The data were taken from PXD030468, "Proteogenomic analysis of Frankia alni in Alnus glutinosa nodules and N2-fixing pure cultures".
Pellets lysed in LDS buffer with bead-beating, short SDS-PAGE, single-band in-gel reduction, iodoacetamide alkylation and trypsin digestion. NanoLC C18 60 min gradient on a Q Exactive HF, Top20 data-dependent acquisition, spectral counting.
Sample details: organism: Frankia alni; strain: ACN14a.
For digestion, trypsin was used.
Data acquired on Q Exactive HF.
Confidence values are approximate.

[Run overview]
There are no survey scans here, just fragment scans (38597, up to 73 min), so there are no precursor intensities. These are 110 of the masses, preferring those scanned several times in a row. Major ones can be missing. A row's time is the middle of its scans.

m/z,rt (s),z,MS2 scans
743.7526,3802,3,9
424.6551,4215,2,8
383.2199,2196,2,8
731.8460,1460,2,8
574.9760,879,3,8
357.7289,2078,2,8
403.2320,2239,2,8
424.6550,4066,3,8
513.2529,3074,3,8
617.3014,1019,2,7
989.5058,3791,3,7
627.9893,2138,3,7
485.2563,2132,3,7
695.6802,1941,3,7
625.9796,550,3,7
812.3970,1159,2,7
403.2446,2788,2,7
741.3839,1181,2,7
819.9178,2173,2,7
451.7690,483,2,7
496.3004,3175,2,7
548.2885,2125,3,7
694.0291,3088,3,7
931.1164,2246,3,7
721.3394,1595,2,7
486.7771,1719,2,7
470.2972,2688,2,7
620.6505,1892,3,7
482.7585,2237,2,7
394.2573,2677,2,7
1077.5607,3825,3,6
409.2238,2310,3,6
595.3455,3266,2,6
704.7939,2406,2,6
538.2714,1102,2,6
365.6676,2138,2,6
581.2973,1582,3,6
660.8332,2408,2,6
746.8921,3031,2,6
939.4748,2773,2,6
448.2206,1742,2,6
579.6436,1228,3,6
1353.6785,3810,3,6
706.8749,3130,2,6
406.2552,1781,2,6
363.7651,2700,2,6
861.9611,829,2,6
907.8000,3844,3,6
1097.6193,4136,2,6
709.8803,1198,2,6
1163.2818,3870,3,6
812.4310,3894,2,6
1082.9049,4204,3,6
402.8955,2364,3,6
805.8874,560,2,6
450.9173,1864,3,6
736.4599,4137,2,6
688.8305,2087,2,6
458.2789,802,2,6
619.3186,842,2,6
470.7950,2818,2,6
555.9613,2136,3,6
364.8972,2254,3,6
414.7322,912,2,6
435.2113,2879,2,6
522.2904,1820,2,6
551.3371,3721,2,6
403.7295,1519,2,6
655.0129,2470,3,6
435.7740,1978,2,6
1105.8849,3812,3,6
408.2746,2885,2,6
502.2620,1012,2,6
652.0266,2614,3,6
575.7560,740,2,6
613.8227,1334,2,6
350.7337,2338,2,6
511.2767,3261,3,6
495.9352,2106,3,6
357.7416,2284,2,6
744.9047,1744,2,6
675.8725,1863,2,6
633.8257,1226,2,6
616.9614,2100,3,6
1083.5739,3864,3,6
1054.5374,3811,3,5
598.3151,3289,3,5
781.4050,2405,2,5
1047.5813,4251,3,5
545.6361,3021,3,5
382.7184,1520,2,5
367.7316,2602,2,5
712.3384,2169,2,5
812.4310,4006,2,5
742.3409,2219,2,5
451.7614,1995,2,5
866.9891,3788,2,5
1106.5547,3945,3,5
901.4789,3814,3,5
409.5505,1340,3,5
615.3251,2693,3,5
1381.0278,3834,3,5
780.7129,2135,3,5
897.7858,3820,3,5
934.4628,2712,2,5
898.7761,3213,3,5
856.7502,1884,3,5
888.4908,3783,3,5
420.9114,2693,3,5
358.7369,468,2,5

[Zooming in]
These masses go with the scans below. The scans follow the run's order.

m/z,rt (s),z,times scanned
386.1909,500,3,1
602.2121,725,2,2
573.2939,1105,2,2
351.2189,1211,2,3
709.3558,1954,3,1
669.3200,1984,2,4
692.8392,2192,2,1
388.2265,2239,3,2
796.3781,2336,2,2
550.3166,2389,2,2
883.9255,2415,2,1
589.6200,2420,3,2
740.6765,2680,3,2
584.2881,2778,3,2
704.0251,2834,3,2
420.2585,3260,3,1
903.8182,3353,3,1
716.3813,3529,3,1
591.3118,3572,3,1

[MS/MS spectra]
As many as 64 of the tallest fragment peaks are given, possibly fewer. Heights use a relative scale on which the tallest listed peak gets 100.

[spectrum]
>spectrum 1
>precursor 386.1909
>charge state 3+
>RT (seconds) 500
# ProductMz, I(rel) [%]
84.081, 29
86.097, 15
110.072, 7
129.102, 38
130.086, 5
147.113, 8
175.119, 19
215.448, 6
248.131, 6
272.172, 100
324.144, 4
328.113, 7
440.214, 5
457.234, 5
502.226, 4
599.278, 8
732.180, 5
Peptide matches: unknown

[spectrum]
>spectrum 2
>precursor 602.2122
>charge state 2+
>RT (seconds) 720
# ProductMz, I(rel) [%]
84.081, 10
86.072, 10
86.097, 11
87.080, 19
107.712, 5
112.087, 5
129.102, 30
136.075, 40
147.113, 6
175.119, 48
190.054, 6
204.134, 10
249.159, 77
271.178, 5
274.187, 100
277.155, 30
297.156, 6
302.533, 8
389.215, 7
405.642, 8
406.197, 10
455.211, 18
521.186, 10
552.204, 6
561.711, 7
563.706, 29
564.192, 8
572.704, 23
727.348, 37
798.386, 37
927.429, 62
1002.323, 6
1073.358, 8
Peptide matches: unknown

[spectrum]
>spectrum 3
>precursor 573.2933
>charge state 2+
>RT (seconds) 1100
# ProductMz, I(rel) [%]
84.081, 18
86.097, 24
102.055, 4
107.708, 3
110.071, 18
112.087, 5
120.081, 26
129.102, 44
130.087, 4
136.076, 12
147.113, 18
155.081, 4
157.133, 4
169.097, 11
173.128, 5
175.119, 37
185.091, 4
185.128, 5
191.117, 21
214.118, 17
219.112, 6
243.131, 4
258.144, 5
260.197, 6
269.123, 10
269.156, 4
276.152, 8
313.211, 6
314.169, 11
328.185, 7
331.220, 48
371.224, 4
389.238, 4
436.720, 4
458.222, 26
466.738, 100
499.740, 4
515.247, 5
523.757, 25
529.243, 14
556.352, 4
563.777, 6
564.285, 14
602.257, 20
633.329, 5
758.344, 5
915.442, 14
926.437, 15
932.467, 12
Peptide matches: unassigned

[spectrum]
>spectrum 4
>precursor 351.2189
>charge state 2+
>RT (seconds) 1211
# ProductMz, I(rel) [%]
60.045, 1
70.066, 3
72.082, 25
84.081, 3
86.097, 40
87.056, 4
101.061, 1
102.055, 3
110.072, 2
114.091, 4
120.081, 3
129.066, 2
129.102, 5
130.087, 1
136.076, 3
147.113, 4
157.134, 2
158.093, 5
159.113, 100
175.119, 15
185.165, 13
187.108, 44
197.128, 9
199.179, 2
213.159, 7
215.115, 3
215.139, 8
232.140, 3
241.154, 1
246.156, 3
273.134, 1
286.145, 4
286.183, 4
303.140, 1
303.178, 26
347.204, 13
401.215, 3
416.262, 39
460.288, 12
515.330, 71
Peptide matches: not identified

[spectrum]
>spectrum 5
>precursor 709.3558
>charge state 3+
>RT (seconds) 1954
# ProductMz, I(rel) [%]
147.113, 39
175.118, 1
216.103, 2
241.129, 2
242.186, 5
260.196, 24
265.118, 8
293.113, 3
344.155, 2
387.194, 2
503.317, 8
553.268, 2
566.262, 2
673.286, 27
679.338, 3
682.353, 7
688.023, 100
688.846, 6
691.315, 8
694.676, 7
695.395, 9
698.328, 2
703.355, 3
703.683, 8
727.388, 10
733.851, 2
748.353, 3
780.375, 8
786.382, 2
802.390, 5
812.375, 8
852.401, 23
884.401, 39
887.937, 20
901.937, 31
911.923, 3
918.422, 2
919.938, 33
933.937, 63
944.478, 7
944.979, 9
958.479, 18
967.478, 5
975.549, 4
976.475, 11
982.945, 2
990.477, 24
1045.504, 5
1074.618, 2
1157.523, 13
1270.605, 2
Peptide matches:
#1 TREGNDLYREM(+15.99)IESGVIK (confidence 99%)
Labelled peaks: y1 = 147.11, b2-NH3 = 241.13, y2-H2O = 242.19, y2 = 260.20, b3 = 387.19, y5 = 503.32, b9 2+ = 553.27, b6 = 673.29, prec-CH4SO 3+ = 688.02, b11 2+ = 691.32, y12-CH4SO 2+ = 695.40, prec-H2O 3+ = 703.36, prec-NH3 3+ = 703.68, y12 2+ = 727.39, b7 = 786.38, b13 2+ = 812.38, b15 2+ = 884.40, b16 2+ = 933.94, b17 2+ = 990.48

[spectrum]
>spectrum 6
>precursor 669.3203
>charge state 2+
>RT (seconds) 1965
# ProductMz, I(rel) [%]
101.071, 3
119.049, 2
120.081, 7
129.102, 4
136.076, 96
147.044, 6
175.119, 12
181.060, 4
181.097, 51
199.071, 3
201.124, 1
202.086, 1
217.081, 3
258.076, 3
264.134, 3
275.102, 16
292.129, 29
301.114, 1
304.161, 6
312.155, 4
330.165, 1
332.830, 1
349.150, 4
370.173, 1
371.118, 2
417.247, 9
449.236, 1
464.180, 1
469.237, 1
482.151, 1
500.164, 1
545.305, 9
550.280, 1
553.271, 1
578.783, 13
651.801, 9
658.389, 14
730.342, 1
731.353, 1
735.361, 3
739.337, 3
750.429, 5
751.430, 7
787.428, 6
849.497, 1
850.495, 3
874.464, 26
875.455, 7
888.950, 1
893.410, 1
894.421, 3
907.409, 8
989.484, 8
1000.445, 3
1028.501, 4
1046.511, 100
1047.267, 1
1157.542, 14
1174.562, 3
Peptide matches: not identified

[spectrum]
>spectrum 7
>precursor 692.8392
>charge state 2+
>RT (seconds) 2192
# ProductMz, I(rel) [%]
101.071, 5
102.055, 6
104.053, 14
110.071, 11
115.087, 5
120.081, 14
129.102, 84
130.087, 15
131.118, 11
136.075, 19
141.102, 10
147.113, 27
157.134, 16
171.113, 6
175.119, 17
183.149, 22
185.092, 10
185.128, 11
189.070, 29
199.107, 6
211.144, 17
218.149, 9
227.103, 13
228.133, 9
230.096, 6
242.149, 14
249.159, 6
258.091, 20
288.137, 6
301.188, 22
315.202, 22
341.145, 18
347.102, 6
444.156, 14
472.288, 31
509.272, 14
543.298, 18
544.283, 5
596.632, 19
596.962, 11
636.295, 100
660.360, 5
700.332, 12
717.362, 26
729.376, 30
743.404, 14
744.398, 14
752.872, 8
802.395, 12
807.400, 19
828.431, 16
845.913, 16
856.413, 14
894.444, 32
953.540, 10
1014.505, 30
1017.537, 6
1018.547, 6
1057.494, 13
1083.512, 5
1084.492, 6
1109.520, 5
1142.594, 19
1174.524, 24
Peptide matches:
#1 IPC(+57.02)GEVWGGNPAK (confidence 99%)
Labelled peaks: imm E = 102.06, y1-H2O = 129.10, y1-NH3 = 130.09, y1 = 147.11, a2 = 183.15, b2 = 211.14, y2 = 218.15, y3 = 315.20, internal-C(+57.02)GE = 347.10, internal-PC(+57.02)GE = 444.16, y6 = 543.30, y12 2+ = 636.30, y7 = 729.38, y8 = 828.43, y10 = 1014.51, y11 = 1174.52

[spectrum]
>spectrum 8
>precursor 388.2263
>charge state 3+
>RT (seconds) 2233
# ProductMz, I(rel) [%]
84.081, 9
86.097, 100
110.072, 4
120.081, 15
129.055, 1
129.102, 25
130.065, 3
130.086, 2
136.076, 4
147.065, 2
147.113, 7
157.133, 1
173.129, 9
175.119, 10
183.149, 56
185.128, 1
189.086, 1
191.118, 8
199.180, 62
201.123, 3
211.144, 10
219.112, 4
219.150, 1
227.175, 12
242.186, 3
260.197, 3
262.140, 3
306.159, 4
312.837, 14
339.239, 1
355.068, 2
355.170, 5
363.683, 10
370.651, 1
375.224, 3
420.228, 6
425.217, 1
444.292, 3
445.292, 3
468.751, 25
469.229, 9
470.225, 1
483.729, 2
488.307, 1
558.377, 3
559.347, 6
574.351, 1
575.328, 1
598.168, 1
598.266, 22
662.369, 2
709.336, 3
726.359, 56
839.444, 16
Peptide matches:
#1 LIPIKEYMR (confidence 99%)
Labelled peaks: imm K-NH3 = 84.08, imm L/I = 86.10, imm Y = 136.08, y1 = 175.12, internal-IP-CO = 183.15, a2 = 199.18, internal-IP = 211.14, b2 = 227.18, internal-IK = 242.19, y2 = 306.16, y7 3+ = 312.84, internal-PIK = 339.24, y5-NH3 2+ = 355.17, y5 2+ = 363.68, y6 2+ = 420.23, y7 2+ = 468.75, y4 = 598.27, y5-NH3 = 709.34, y5 = 726.36, y6 = 839.44

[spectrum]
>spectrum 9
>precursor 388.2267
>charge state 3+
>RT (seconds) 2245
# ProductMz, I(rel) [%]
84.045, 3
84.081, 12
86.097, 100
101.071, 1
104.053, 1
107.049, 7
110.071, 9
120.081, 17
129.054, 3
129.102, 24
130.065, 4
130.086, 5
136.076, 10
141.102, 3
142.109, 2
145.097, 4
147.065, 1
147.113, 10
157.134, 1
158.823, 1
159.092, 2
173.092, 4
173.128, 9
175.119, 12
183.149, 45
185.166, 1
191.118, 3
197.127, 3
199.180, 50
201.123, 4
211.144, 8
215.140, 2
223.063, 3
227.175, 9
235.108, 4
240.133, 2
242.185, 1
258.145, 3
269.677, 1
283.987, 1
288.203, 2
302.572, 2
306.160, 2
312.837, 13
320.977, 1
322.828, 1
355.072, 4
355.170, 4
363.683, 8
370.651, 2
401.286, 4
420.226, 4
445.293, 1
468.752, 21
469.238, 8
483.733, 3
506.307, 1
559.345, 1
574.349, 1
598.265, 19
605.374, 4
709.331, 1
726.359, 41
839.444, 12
The same precursor as scan 8 and at about the same time. The peaks in common include scan 8's y2, y4, y5, y5 2+, y6, y6 2+, y7 2+ and y7 3+.
Peptide matches:
#1 LIPIKEYMR (confidence 99%)
Labelled peaks: imm E-H2O = 84.05, imm K-NH3 = 84.08, imm L/I = 86.10, imm M = 104.05, imm Y = 136.08, y1 = 175.12, internal-IP-CO = 183.15, a2 = 199.18, internal-IP = 211.14, b2 = 227.18, internal-KE-H2O = 240.13, internal-IK = 242.19, internal-KE = 258.15, y2 = 306.16, y7 3+ = 312.84, y5-NH3 2+ = 355.17, y5 2+ = 363.68, y6 2+ = 420.23, y7 2+ = 468.75, y4 = 598.27, y5-NH3 = 709.33, y5 = 726.36, y6 = 839.44

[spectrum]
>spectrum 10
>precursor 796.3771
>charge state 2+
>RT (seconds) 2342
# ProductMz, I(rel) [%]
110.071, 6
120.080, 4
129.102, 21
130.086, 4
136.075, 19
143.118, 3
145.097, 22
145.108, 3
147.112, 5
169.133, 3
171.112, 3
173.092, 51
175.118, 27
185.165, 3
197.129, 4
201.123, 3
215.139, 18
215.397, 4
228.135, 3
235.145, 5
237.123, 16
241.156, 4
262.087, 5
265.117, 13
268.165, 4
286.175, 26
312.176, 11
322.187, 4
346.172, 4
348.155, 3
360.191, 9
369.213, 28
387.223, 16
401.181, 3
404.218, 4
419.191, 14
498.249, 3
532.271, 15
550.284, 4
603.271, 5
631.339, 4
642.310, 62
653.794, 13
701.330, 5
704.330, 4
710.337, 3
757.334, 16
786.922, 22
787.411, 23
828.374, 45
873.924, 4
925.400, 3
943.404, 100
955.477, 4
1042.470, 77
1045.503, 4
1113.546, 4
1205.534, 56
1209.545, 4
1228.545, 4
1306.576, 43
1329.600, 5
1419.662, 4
Peptide matches: unknown

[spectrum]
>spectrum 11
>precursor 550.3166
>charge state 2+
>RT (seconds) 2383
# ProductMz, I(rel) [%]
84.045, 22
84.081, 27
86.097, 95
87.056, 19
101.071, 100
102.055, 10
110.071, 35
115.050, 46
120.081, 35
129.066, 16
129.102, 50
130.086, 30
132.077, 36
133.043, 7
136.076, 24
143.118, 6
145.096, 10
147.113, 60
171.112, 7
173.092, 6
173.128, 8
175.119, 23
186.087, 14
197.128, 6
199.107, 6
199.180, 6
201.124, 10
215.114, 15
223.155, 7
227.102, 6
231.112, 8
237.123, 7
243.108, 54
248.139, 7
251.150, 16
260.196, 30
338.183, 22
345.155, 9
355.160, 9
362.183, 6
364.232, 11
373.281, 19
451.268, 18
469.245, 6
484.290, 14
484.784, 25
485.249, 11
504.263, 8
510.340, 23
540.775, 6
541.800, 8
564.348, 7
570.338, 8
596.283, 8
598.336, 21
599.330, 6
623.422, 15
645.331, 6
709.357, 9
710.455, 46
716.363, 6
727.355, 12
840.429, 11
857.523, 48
Peptide matches:
#1 GGQFSLHILK (confidence 99%)
Labelled peaks: imm Q-NH3 = 84.05, imm K-NH3 = 84.08, imm L/I = 86.10, a2 = 87.06, imm Q = 101.07, imm H = 110.07, b2 = 115.05, imm F = 120.08, y1-H2O = 129.10, y1-NH3 = 130.09, y1 = 147.11, internal-SL-CO = 173.13, internal-GQ = 186.09, internal-SL = 201.12, a3 = 215.11, internal-LH-CO = 223.16, b3 = 243.11, internal-LH = 251.15, y2 = 260.20, internal-SLH = 338.18, internal-LHI = 364.23, y3 = 373.28, internal-SLHI = 451.27, y8-H2O 2+ = 484.29, y8-NH3 2+ = 484.78, internal-FSLH = 485.25, y4 = 510.34, prec-NH3 2+ = 541.80, y5 = 623.42, y6 = 710.46, b7 = 727.36, b8 = 840.43, y7 = 857.52

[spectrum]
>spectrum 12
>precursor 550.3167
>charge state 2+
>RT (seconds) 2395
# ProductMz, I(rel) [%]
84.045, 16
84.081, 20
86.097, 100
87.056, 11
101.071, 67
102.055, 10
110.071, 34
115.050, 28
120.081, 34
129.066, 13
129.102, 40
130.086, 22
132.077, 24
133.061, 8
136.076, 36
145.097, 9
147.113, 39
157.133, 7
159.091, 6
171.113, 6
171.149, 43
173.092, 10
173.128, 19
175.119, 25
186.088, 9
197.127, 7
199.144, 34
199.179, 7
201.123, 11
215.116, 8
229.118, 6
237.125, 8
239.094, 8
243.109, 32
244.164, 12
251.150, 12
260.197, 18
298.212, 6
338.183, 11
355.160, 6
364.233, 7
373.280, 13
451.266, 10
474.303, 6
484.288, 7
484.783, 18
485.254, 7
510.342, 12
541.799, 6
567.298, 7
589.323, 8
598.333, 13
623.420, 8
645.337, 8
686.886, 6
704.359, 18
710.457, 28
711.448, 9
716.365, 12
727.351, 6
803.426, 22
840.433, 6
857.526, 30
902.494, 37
Same precursor as scan 11 and at about the same time. The peaks in common include scan 11's b8, y1, y2, y3, y4, y5, y6 and y7.
Peptide matches:
#1 GGQFSLHILK (confidence 99%)
Labelled peaks: imm Q-NH3 = 84.05, imm K-NH3 = 84.08, imm L/I = 86.10, a2 = 87.06, imm Q = 101.07, imm H = 110.07, b2 = 115.05, imm F = 120.08, y1-H2O = 129.10, y1-NH3 = 130.09, y1 = 147.11, internal-SL-CO = 173.13, internal-GQ = 186.09, internal-SL = 201.12, a3 = 215.12, b3 = 243.11, internal-LH = 251.15, y2 = 260.20, internal-SLH = 338.18, internal-LHI = 364.23, y3 = 373.28, internal-SLHI = 451.27, y8-H2O 2+ = 484.29, y8-NH3 2+ = 484.78, internal-FSLH = 485.25, y4 = 510.34, prec-NH3 2+ = 541.80, y5 = 623.42, y6 = 710.46, b7 = 727.35, b8 = 840.43, y7 = 857.53

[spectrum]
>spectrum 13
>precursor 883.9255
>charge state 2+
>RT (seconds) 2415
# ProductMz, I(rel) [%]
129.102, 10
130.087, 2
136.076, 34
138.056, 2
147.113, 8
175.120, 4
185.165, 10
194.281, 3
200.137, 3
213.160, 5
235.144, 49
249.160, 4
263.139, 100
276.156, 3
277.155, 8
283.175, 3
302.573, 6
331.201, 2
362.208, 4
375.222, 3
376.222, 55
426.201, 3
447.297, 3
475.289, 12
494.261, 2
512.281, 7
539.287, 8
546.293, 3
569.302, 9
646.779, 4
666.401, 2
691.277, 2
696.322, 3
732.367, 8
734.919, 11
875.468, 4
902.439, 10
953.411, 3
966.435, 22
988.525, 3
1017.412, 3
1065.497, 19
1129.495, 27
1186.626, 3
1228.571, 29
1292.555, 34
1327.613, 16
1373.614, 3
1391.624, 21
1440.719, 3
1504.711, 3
Peptide matches:
#1 VYIVYYSM(+15.99)YGHVEK (confidence 99%)
Labelled peaks: y1-H2O = 129.10, y1-NH3 = 130.09, imm Y = 136.08, y1 = 147.11, internal-IV-CO = 185.17, internal-IV = 213.16, a2 = 235.14, internal-YI-CO = 249.16, b2 = 263.14, y2 = 276.16, internal-YI = 277.16, y3 = 375.22, b3 = 376.22, internal-VYY = 426.20, a4 = 447.30, b4 = 475.29, y4 = 512.28, internal-YIVY = 539.29, y5 = 569.30, y10 2+ = 646.78, y11 2+ = 696.32, y6 = 732.37, y8-CH4SO = 902.44, y8 = 966.44, y9-CH4SO = 1065.50, y9 = 1129.50, y10 = 1292.56, y11-H2O = 1373.61, y11 = 1391.62, y12-CH4SO = 1440.72, y12 = 1504.71

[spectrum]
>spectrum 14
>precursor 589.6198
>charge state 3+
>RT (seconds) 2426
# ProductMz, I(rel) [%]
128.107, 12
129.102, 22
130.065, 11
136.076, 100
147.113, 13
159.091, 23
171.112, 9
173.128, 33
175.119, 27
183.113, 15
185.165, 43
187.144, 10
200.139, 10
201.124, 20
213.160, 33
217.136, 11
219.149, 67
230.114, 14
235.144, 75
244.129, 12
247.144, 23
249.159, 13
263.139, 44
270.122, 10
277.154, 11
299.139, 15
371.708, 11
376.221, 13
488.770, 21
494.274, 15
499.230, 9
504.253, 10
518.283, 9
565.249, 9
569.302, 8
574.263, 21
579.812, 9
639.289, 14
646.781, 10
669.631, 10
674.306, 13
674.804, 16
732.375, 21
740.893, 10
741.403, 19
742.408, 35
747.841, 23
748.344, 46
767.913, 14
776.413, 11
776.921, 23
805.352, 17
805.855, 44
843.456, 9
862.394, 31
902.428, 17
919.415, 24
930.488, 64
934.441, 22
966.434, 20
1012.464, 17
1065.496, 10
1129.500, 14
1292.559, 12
The same neutral mass as scan 13, in a different charge state and at about the same time. Recurring here: that scan's b3, y1, y5, y6, y8, y9, y10 and y10 2+.
Peptide matches:
#1 VYIVYYSM(+15.99)YGHVEK (confidence 99%)
Labelled peaks: y1-H2O = 129.10, imm Y = 136.08, y1 = 147.11, a2 = 235.14, b2 = 263.14, b3 = 376.22, y4-H2O = 494.27, y9 2+ = 565.25, y5 = 569.30, y10 2+ = 646.78, y6 = 732.38, y8 = 966.43, y9-CH4SO = 1065.50, y9 = 1129.50, y10 = 1292.56

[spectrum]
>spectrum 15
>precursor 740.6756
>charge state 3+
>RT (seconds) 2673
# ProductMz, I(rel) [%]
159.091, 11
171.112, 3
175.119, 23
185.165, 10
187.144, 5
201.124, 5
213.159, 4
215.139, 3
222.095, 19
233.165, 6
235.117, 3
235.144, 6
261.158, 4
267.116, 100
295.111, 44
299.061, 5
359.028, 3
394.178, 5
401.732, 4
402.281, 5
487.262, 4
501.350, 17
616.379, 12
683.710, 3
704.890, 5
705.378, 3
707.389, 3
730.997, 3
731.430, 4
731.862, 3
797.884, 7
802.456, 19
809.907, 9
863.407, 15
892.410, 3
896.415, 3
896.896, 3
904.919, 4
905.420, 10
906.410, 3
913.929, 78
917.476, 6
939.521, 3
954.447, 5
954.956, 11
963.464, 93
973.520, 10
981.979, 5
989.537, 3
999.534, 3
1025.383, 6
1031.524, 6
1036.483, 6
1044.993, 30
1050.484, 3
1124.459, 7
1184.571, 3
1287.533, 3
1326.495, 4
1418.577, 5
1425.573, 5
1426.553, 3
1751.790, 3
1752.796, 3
Peptide matches:
#1 MYVTMDRYENDWDVVKR (confidence 99%)
Labelled peaks: imm W = 159.09, y1 = 175.12, internal-VT = 201.12, a2 = 267.12, b2 = 295.11, b3 = 394.18, y6 2+ = 401.73, y3 = 402.28, y4 = 501.35, y5 = 616.38, y11-NH3 2+ = 731.86, y12 2+ = 797.88, y6 = 802.46, y13 2+ = 863.41, y14-H2O 2+ = 904.92, y14-NH3 2+ = 905.42, y14 2+ = 913.93, y7 = 917.48, y15-H2O 2+ = 954.45, y15-NH3 2+ = 954.96, y15 2+ = 963.46, y8 = 1031.52, y16-NH3 2+ = 1036.48, y16 2+ = 1044.99, b11 = 1418.58

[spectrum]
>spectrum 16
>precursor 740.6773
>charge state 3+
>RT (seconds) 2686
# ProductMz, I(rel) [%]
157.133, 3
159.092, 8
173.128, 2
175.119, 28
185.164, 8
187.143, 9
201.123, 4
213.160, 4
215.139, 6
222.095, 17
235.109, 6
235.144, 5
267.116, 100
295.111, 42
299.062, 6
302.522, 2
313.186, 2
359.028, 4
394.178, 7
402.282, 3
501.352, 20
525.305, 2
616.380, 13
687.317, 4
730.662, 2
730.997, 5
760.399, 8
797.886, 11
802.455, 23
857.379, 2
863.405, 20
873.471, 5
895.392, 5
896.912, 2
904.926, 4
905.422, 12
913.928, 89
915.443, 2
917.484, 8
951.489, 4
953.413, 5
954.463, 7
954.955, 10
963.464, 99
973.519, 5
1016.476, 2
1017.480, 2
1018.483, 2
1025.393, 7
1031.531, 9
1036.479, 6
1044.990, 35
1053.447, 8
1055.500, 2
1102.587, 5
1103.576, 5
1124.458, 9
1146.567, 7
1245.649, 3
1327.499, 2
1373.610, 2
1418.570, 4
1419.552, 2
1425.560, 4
Same precursor as scan 15 and at about the same time. Shared peaks include that scan's y6, y7, y8, y12 2+, y13 2+, y14 2+, y15 2+ and y16 2+.
Peptide matches:
#1 MYVTMDRYENDWDVVKR (confidence 99%)
Labelled peaks: imm W = 159.09, internal-VT-CO = 173.13, y1 = 175.12, internal-VT = 201.12, a2 = 267.12, b2 = 295.11, b3 = 394.18, y3 = 402.28, y4 = 501.35, y5 = 616.38, y12 2+ = 797.89, y6 = 802.46, y13 2+ = 863.41, y14-H2O 2+ = 904.93, y14-NH3 2+ = 905.42, y14 2+ = 913.93, y7 = 917.48, y15-H2O 2+ = 954.46, y15-NH3 2+ = 954.96, y15 2+ = 963.46, y8 = 1031.53, y16-NH3 2+ = 1036.48, y16 2+ = 1044.99, b11 = 1418.57

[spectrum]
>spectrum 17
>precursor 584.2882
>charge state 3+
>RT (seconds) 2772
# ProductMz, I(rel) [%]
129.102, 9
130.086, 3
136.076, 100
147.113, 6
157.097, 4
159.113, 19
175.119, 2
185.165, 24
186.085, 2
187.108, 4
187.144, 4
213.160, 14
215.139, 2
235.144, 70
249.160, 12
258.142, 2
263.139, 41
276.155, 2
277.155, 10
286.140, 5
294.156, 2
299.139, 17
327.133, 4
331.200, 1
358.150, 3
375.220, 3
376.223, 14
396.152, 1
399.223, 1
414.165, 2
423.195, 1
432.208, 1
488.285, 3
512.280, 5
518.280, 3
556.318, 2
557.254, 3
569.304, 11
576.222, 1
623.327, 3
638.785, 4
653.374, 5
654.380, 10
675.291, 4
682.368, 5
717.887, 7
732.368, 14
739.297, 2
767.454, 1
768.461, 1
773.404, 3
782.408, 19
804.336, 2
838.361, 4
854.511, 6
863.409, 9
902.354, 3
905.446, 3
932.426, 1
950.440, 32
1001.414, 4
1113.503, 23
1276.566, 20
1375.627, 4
Against scan 13, the neutral mass is about 15.99 Da lighter. Shared peaks include scan 13's b2, b3, y1, y2, y3, y4, y5 and y6. Shifted by that mass, divided by the ion's charge: scan 13's y8 to 950.44, y9 to 1113.50, y10 to 1276.57, y10 2+ to 638.79, y11 to 1375.63.
Peptide matches:
#1 VYIVYYSMYGHVEK (confidence 99%)
Labelled peaks: y1-H2O = 129.10, y1-NH3 = 130.09, imm Y = 136.08, y1 = 147.11, internal-IV-CO = 185.17, internal-IV = 213.16, a2 = 235.14, internal-YI-CO = 249.16, y2-H2O = 258.14, b2 = 263.14, y2 = 276.16, internal-YI = 277.16, internal-GHV = 294.16, internal-YY-CO = 299.14, internal-YY = 327.13, internal-YGH = 358.15, y3 = 375.22, b3 = 376.22, internal-YYS = 414.17, internal-GHVE = 423.20, y7 2+ = 432.21, y4 = 512.28, y9 2+ = 557.25, y5 = 569.30, y10 2+ = 638.79, y6 = 732.37, y7 = 863.41, y8-H2O = 932.43, y8 = 950.44, y9 = 1113.50, y10 = 1276.57, y11 = 1375.63

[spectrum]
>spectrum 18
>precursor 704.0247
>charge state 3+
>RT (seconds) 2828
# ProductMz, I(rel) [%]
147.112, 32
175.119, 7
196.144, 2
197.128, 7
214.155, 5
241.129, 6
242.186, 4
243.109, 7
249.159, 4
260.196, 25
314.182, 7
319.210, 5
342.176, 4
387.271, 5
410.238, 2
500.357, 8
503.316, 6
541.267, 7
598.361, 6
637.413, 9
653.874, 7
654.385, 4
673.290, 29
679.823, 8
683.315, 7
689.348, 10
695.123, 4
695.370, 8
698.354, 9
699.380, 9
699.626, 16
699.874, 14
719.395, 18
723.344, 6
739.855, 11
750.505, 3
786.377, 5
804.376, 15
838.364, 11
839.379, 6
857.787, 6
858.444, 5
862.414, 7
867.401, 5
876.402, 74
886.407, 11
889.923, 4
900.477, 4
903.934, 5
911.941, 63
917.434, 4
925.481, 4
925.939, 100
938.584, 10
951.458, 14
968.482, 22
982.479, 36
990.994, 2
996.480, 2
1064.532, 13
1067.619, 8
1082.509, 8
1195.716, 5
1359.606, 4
Compared with scan 5, this peptide measures about 15.99 Da lighter. Shared peaks include scan 5's b6, b7, y1, y2 and y5. Moved by the same mass, divided by the ion's charge: scan 5's b11 2+ to 683.32, b13 2+ to 804.38, b15 2+ to 876.40, b16 2+ to 925.94, b17 2+ to 982.48.
Peptide matches:
#1 TREGNDLYREMIESGVIK (confidence 90%)
Labelled peaks: y1 = 147.11, b2-NH3 = 241.13, y2-H2O = 242.19, y2 = 260.20, y5 = 503.32, b6 = 673.29, b11 2+ = 683.32, prec-NH3 3+ = 698.35, y12 2+ = 719.40, b12 2+ = 739.86, b7 = 786.38, b13 2+ = 804.38, b14-NH3 2+ = 839.38, b15-H2O 2+ = 867.40, b15 2+ = 876.40, b16 2+ = 925.94, b17 2+ = 982.48

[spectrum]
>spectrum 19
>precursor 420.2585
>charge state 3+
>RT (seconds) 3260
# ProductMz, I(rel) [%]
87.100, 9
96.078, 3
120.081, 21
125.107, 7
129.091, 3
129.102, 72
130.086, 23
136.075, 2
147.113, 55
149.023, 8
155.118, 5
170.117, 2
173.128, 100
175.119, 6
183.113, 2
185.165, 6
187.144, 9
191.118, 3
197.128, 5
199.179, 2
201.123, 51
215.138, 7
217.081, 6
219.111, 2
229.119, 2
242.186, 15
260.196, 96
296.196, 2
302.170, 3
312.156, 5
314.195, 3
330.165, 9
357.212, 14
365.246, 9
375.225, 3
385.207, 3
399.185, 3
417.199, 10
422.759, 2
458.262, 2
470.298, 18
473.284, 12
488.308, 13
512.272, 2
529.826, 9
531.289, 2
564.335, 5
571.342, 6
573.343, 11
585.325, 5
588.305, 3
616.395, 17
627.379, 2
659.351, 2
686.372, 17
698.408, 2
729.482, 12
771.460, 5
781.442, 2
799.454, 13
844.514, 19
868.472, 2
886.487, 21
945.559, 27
Peptide matches:
#1 LSLTDIKIDIK (confidence 99%)
Labelled peaks: y1-H2O = 129.10, y1-NH3 = 130.09, y1 = 147.11, a2 = 173.13, b2-H2O = 183.11, internal-LT-CO = 187.14, internal-LT-H2O = 197.13, b2 = 201.12, internal-LT = 215.14, internal-TD = 217.08, internal-DI = 229.12, y2-H2O = 242.19, y2 = 260.20, b3-H2O = 296.20, internal-SLT = 302.17, internal-LTD-H2O = 312.16, internal-LTD = 330.17, y3-H2O = 357.21, y6 2+ = 365.25, y3 = 375.23, internal-SLTD = 417.20, y7 2+ = 422.76, internal-TDIK = 458.26, y4-H2O = 470.30, y8 2+ = 473.28, y4 = 488.31, b5-H2O = 512.27, y9 2+ = 529.83, y10-H2O 2+ = 564.34, y10 2+ = 573.34, y6 = 729.48, b7 = 771.46, y7 = 844.51, y8 = 945.56

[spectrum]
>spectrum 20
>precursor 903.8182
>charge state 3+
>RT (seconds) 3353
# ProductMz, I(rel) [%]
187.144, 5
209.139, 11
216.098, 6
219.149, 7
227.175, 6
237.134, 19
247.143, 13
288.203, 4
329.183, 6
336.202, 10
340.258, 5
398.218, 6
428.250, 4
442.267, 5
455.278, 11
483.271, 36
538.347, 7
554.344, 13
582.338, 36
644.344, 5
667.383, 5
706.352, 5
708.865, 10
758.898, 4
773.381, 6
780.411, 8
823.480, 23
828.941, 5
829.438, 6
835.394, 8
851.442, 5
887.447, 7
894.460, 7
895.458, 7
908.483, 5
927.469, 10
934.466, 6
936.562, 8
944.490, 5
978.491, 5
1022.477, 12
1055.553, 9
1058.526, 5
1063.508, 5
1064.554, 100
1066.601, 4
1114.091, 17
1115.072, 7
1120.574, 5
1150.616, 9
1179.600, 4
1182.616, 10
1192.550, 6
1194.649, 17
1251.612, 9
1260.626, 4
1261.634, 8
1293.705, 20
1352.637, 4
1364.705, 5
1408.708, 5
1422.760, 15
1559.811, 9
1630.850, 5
Peptide matches:
#1 VFVHVPSEIAAHEVEEIGVEHLLR (confidence 99%)
Labelled peaks: internal-VH-CO = 209.14, a2 = 219.15, internal-LL = 227.18, internal-VH = 237.13, b2 = 247.14, y2 = 288.20, internal-VHV = 336.20, a4 = 455.28, b4 = 483.27, y4 = 538.35, a5 = 554.34, b5 = 582.34, b12 2+ = 644.34, y5 = 667.38, b13 2+ = 708.87, y13 2+ = 780.41, y7 = 823.48, y15 2+ = 851.44, b16 2+ = 887.45, b8 = 895.46, y8 = 936.56, y19-H2O 2+ = 1055.55, y19 2+ = 1064.55, y20 2+ = 1114.09, b11 = 1150.62, y21 2+ = 1182.62, y10 = 1194.65, y11 = 1293.71, y12 = 1422.76, y13 = 1559.81, y14 = 1630.85
Likely also present: NTLLIMTSNVGSSVIEK (2+, m/z 903.49): b2 = 216.10, b3 = 329.18, b4 = 442.27, y11 = 1120.57, y13 = 1364.71

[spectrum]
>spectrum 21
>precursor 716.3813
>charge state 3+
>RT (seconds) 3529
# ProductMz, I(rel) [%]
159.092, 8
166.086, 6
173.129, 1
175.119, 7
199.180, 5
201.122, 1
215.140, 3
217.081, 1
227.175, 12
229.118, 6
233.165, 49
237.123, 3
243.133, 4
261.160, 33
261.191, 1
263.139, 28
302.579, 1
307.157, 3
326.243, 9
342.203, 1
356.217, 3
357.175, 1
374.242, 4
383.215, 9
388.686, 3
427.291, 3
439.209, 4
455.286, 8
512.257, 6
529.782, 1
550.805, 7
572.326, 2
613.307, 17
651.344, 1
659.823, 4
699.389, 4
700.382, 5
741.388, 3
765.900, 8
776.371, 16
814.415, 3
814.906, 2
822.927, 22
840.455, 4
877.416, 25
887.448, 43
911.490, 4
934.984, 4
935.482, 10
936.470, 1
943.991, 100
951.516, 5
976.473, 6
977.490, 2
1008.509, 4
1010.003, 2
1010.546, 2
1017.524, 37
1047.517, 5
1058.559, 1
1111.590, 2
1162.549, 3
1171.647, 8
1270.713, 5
Peptide matches:
#1 IFLENVIRDAVTYTEHAR (confidence 99%)
Labelled peaks: internal-VT-CO = 173.13, y1 = 175.12, internal-VT = 201.12, internal-LE-CO = 215.14, a2 = 233.17, internal-LE = 243.13, b2 = 261.16, y5 2+ = 307.16, internal-LEN = 357.18, b3 = 374.24, y3 = 383.22, y6 2+ = 388.69, y7 2+ = 439.21, y4 = 512.26, b9 2+ = 550.81, y5 = 613.31, y11 2+ = 659.82, y13 2+ = 765.90, y6 = 776.37, y14-NH3 2+ = 814.42, y14 2+ = 822.93, y7 = 877.42, y15 2+ = 887.45, y16-H2O 2+ = 934.98, y16-NH3 2+ = 935.48, y16 2+ = 943.99, y8 = 976.47, y17-H2O 2+ = 1008.51, y17 2+ = 1017.52, y9 = 1047.52, y10 = 1162.55, b10 = 1171.65, b11 = 1270.71

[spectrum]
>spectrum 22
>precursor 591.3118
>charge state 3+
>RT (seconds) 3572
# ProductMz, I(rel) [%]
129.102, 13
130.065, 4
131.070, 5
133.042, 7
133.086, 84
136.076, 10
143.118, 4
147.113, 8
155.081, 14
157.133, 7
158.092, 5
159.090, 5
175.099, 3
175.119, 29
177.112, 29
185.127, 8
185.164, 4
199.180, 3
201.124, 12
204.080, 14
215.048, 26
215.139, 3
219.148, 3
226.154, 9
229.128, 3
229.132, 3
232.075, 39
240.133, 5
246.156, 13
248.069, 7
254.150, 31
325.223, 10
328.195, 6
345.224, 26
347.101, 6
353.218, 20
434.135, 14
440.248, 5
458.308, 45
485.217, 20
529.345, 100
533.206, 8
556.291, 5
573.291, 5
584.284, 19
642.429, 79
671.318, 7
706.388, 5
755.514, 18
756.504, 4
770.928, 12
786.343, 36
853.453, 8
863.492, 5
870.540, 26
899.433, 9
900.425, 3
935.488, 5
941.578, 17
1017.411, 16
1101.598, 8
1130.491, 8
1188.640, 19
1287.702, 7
Peptide matches:
#1 C(+57.02)PNLISC(+57.02)ADVLALVAR (confidence 90%)
Labelled peaks: a1 = 133.04, y1-NH3 = 158.09, y1 = 175.12, y2-NH3 = 229.13, y2 = 246.16, y3-NH3 = 328.20, y3 = 345.22, internal-C(+57.02)AD = 347.10, internal-SC(+57.02)AD = 434.14, y4 = 458.31, b4 = 485.22, y5 = 529.35, y6 = 642.43, b10 = 1130.49, y12 = 1287.70

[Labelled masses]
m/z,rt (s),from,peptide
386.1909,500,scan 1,not assigned
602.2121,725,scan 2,not assigned
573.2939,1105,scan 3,not assigned
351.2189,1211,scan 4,not assigned
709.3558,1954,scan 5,TREGNDLYREM(+15.99)IESGVIK
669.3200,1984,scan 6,not assigned
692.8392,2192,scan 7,IPC(+57.02)GEVWGGNPAK
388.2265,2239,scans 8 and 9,LIPIKEYMR
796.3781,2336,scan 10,not assigned
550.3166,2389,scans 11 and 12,GGQFSLHILK
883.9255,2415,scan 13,VYIVYYSM(+15.99)YGHVEK
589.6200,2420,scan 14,VYIVYYSM(+15.99)YGHVEK
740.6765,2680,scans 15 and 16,MYVTMDRYENDWDVVKR
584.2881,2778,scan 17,VYIVYYSMYGHVEK
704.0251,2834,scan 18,TREGNDLYREMIESGVIK
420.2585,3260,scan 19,LSLTDIKIDIK
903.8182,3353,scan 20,VFVHVPSEIAAHEVEEIGVEHLLR
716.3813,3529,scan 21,IFLENVIRDAVTYTEHAR
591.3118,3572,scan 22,C(+57.02)PNLISC(+57.02)ADVLALVAR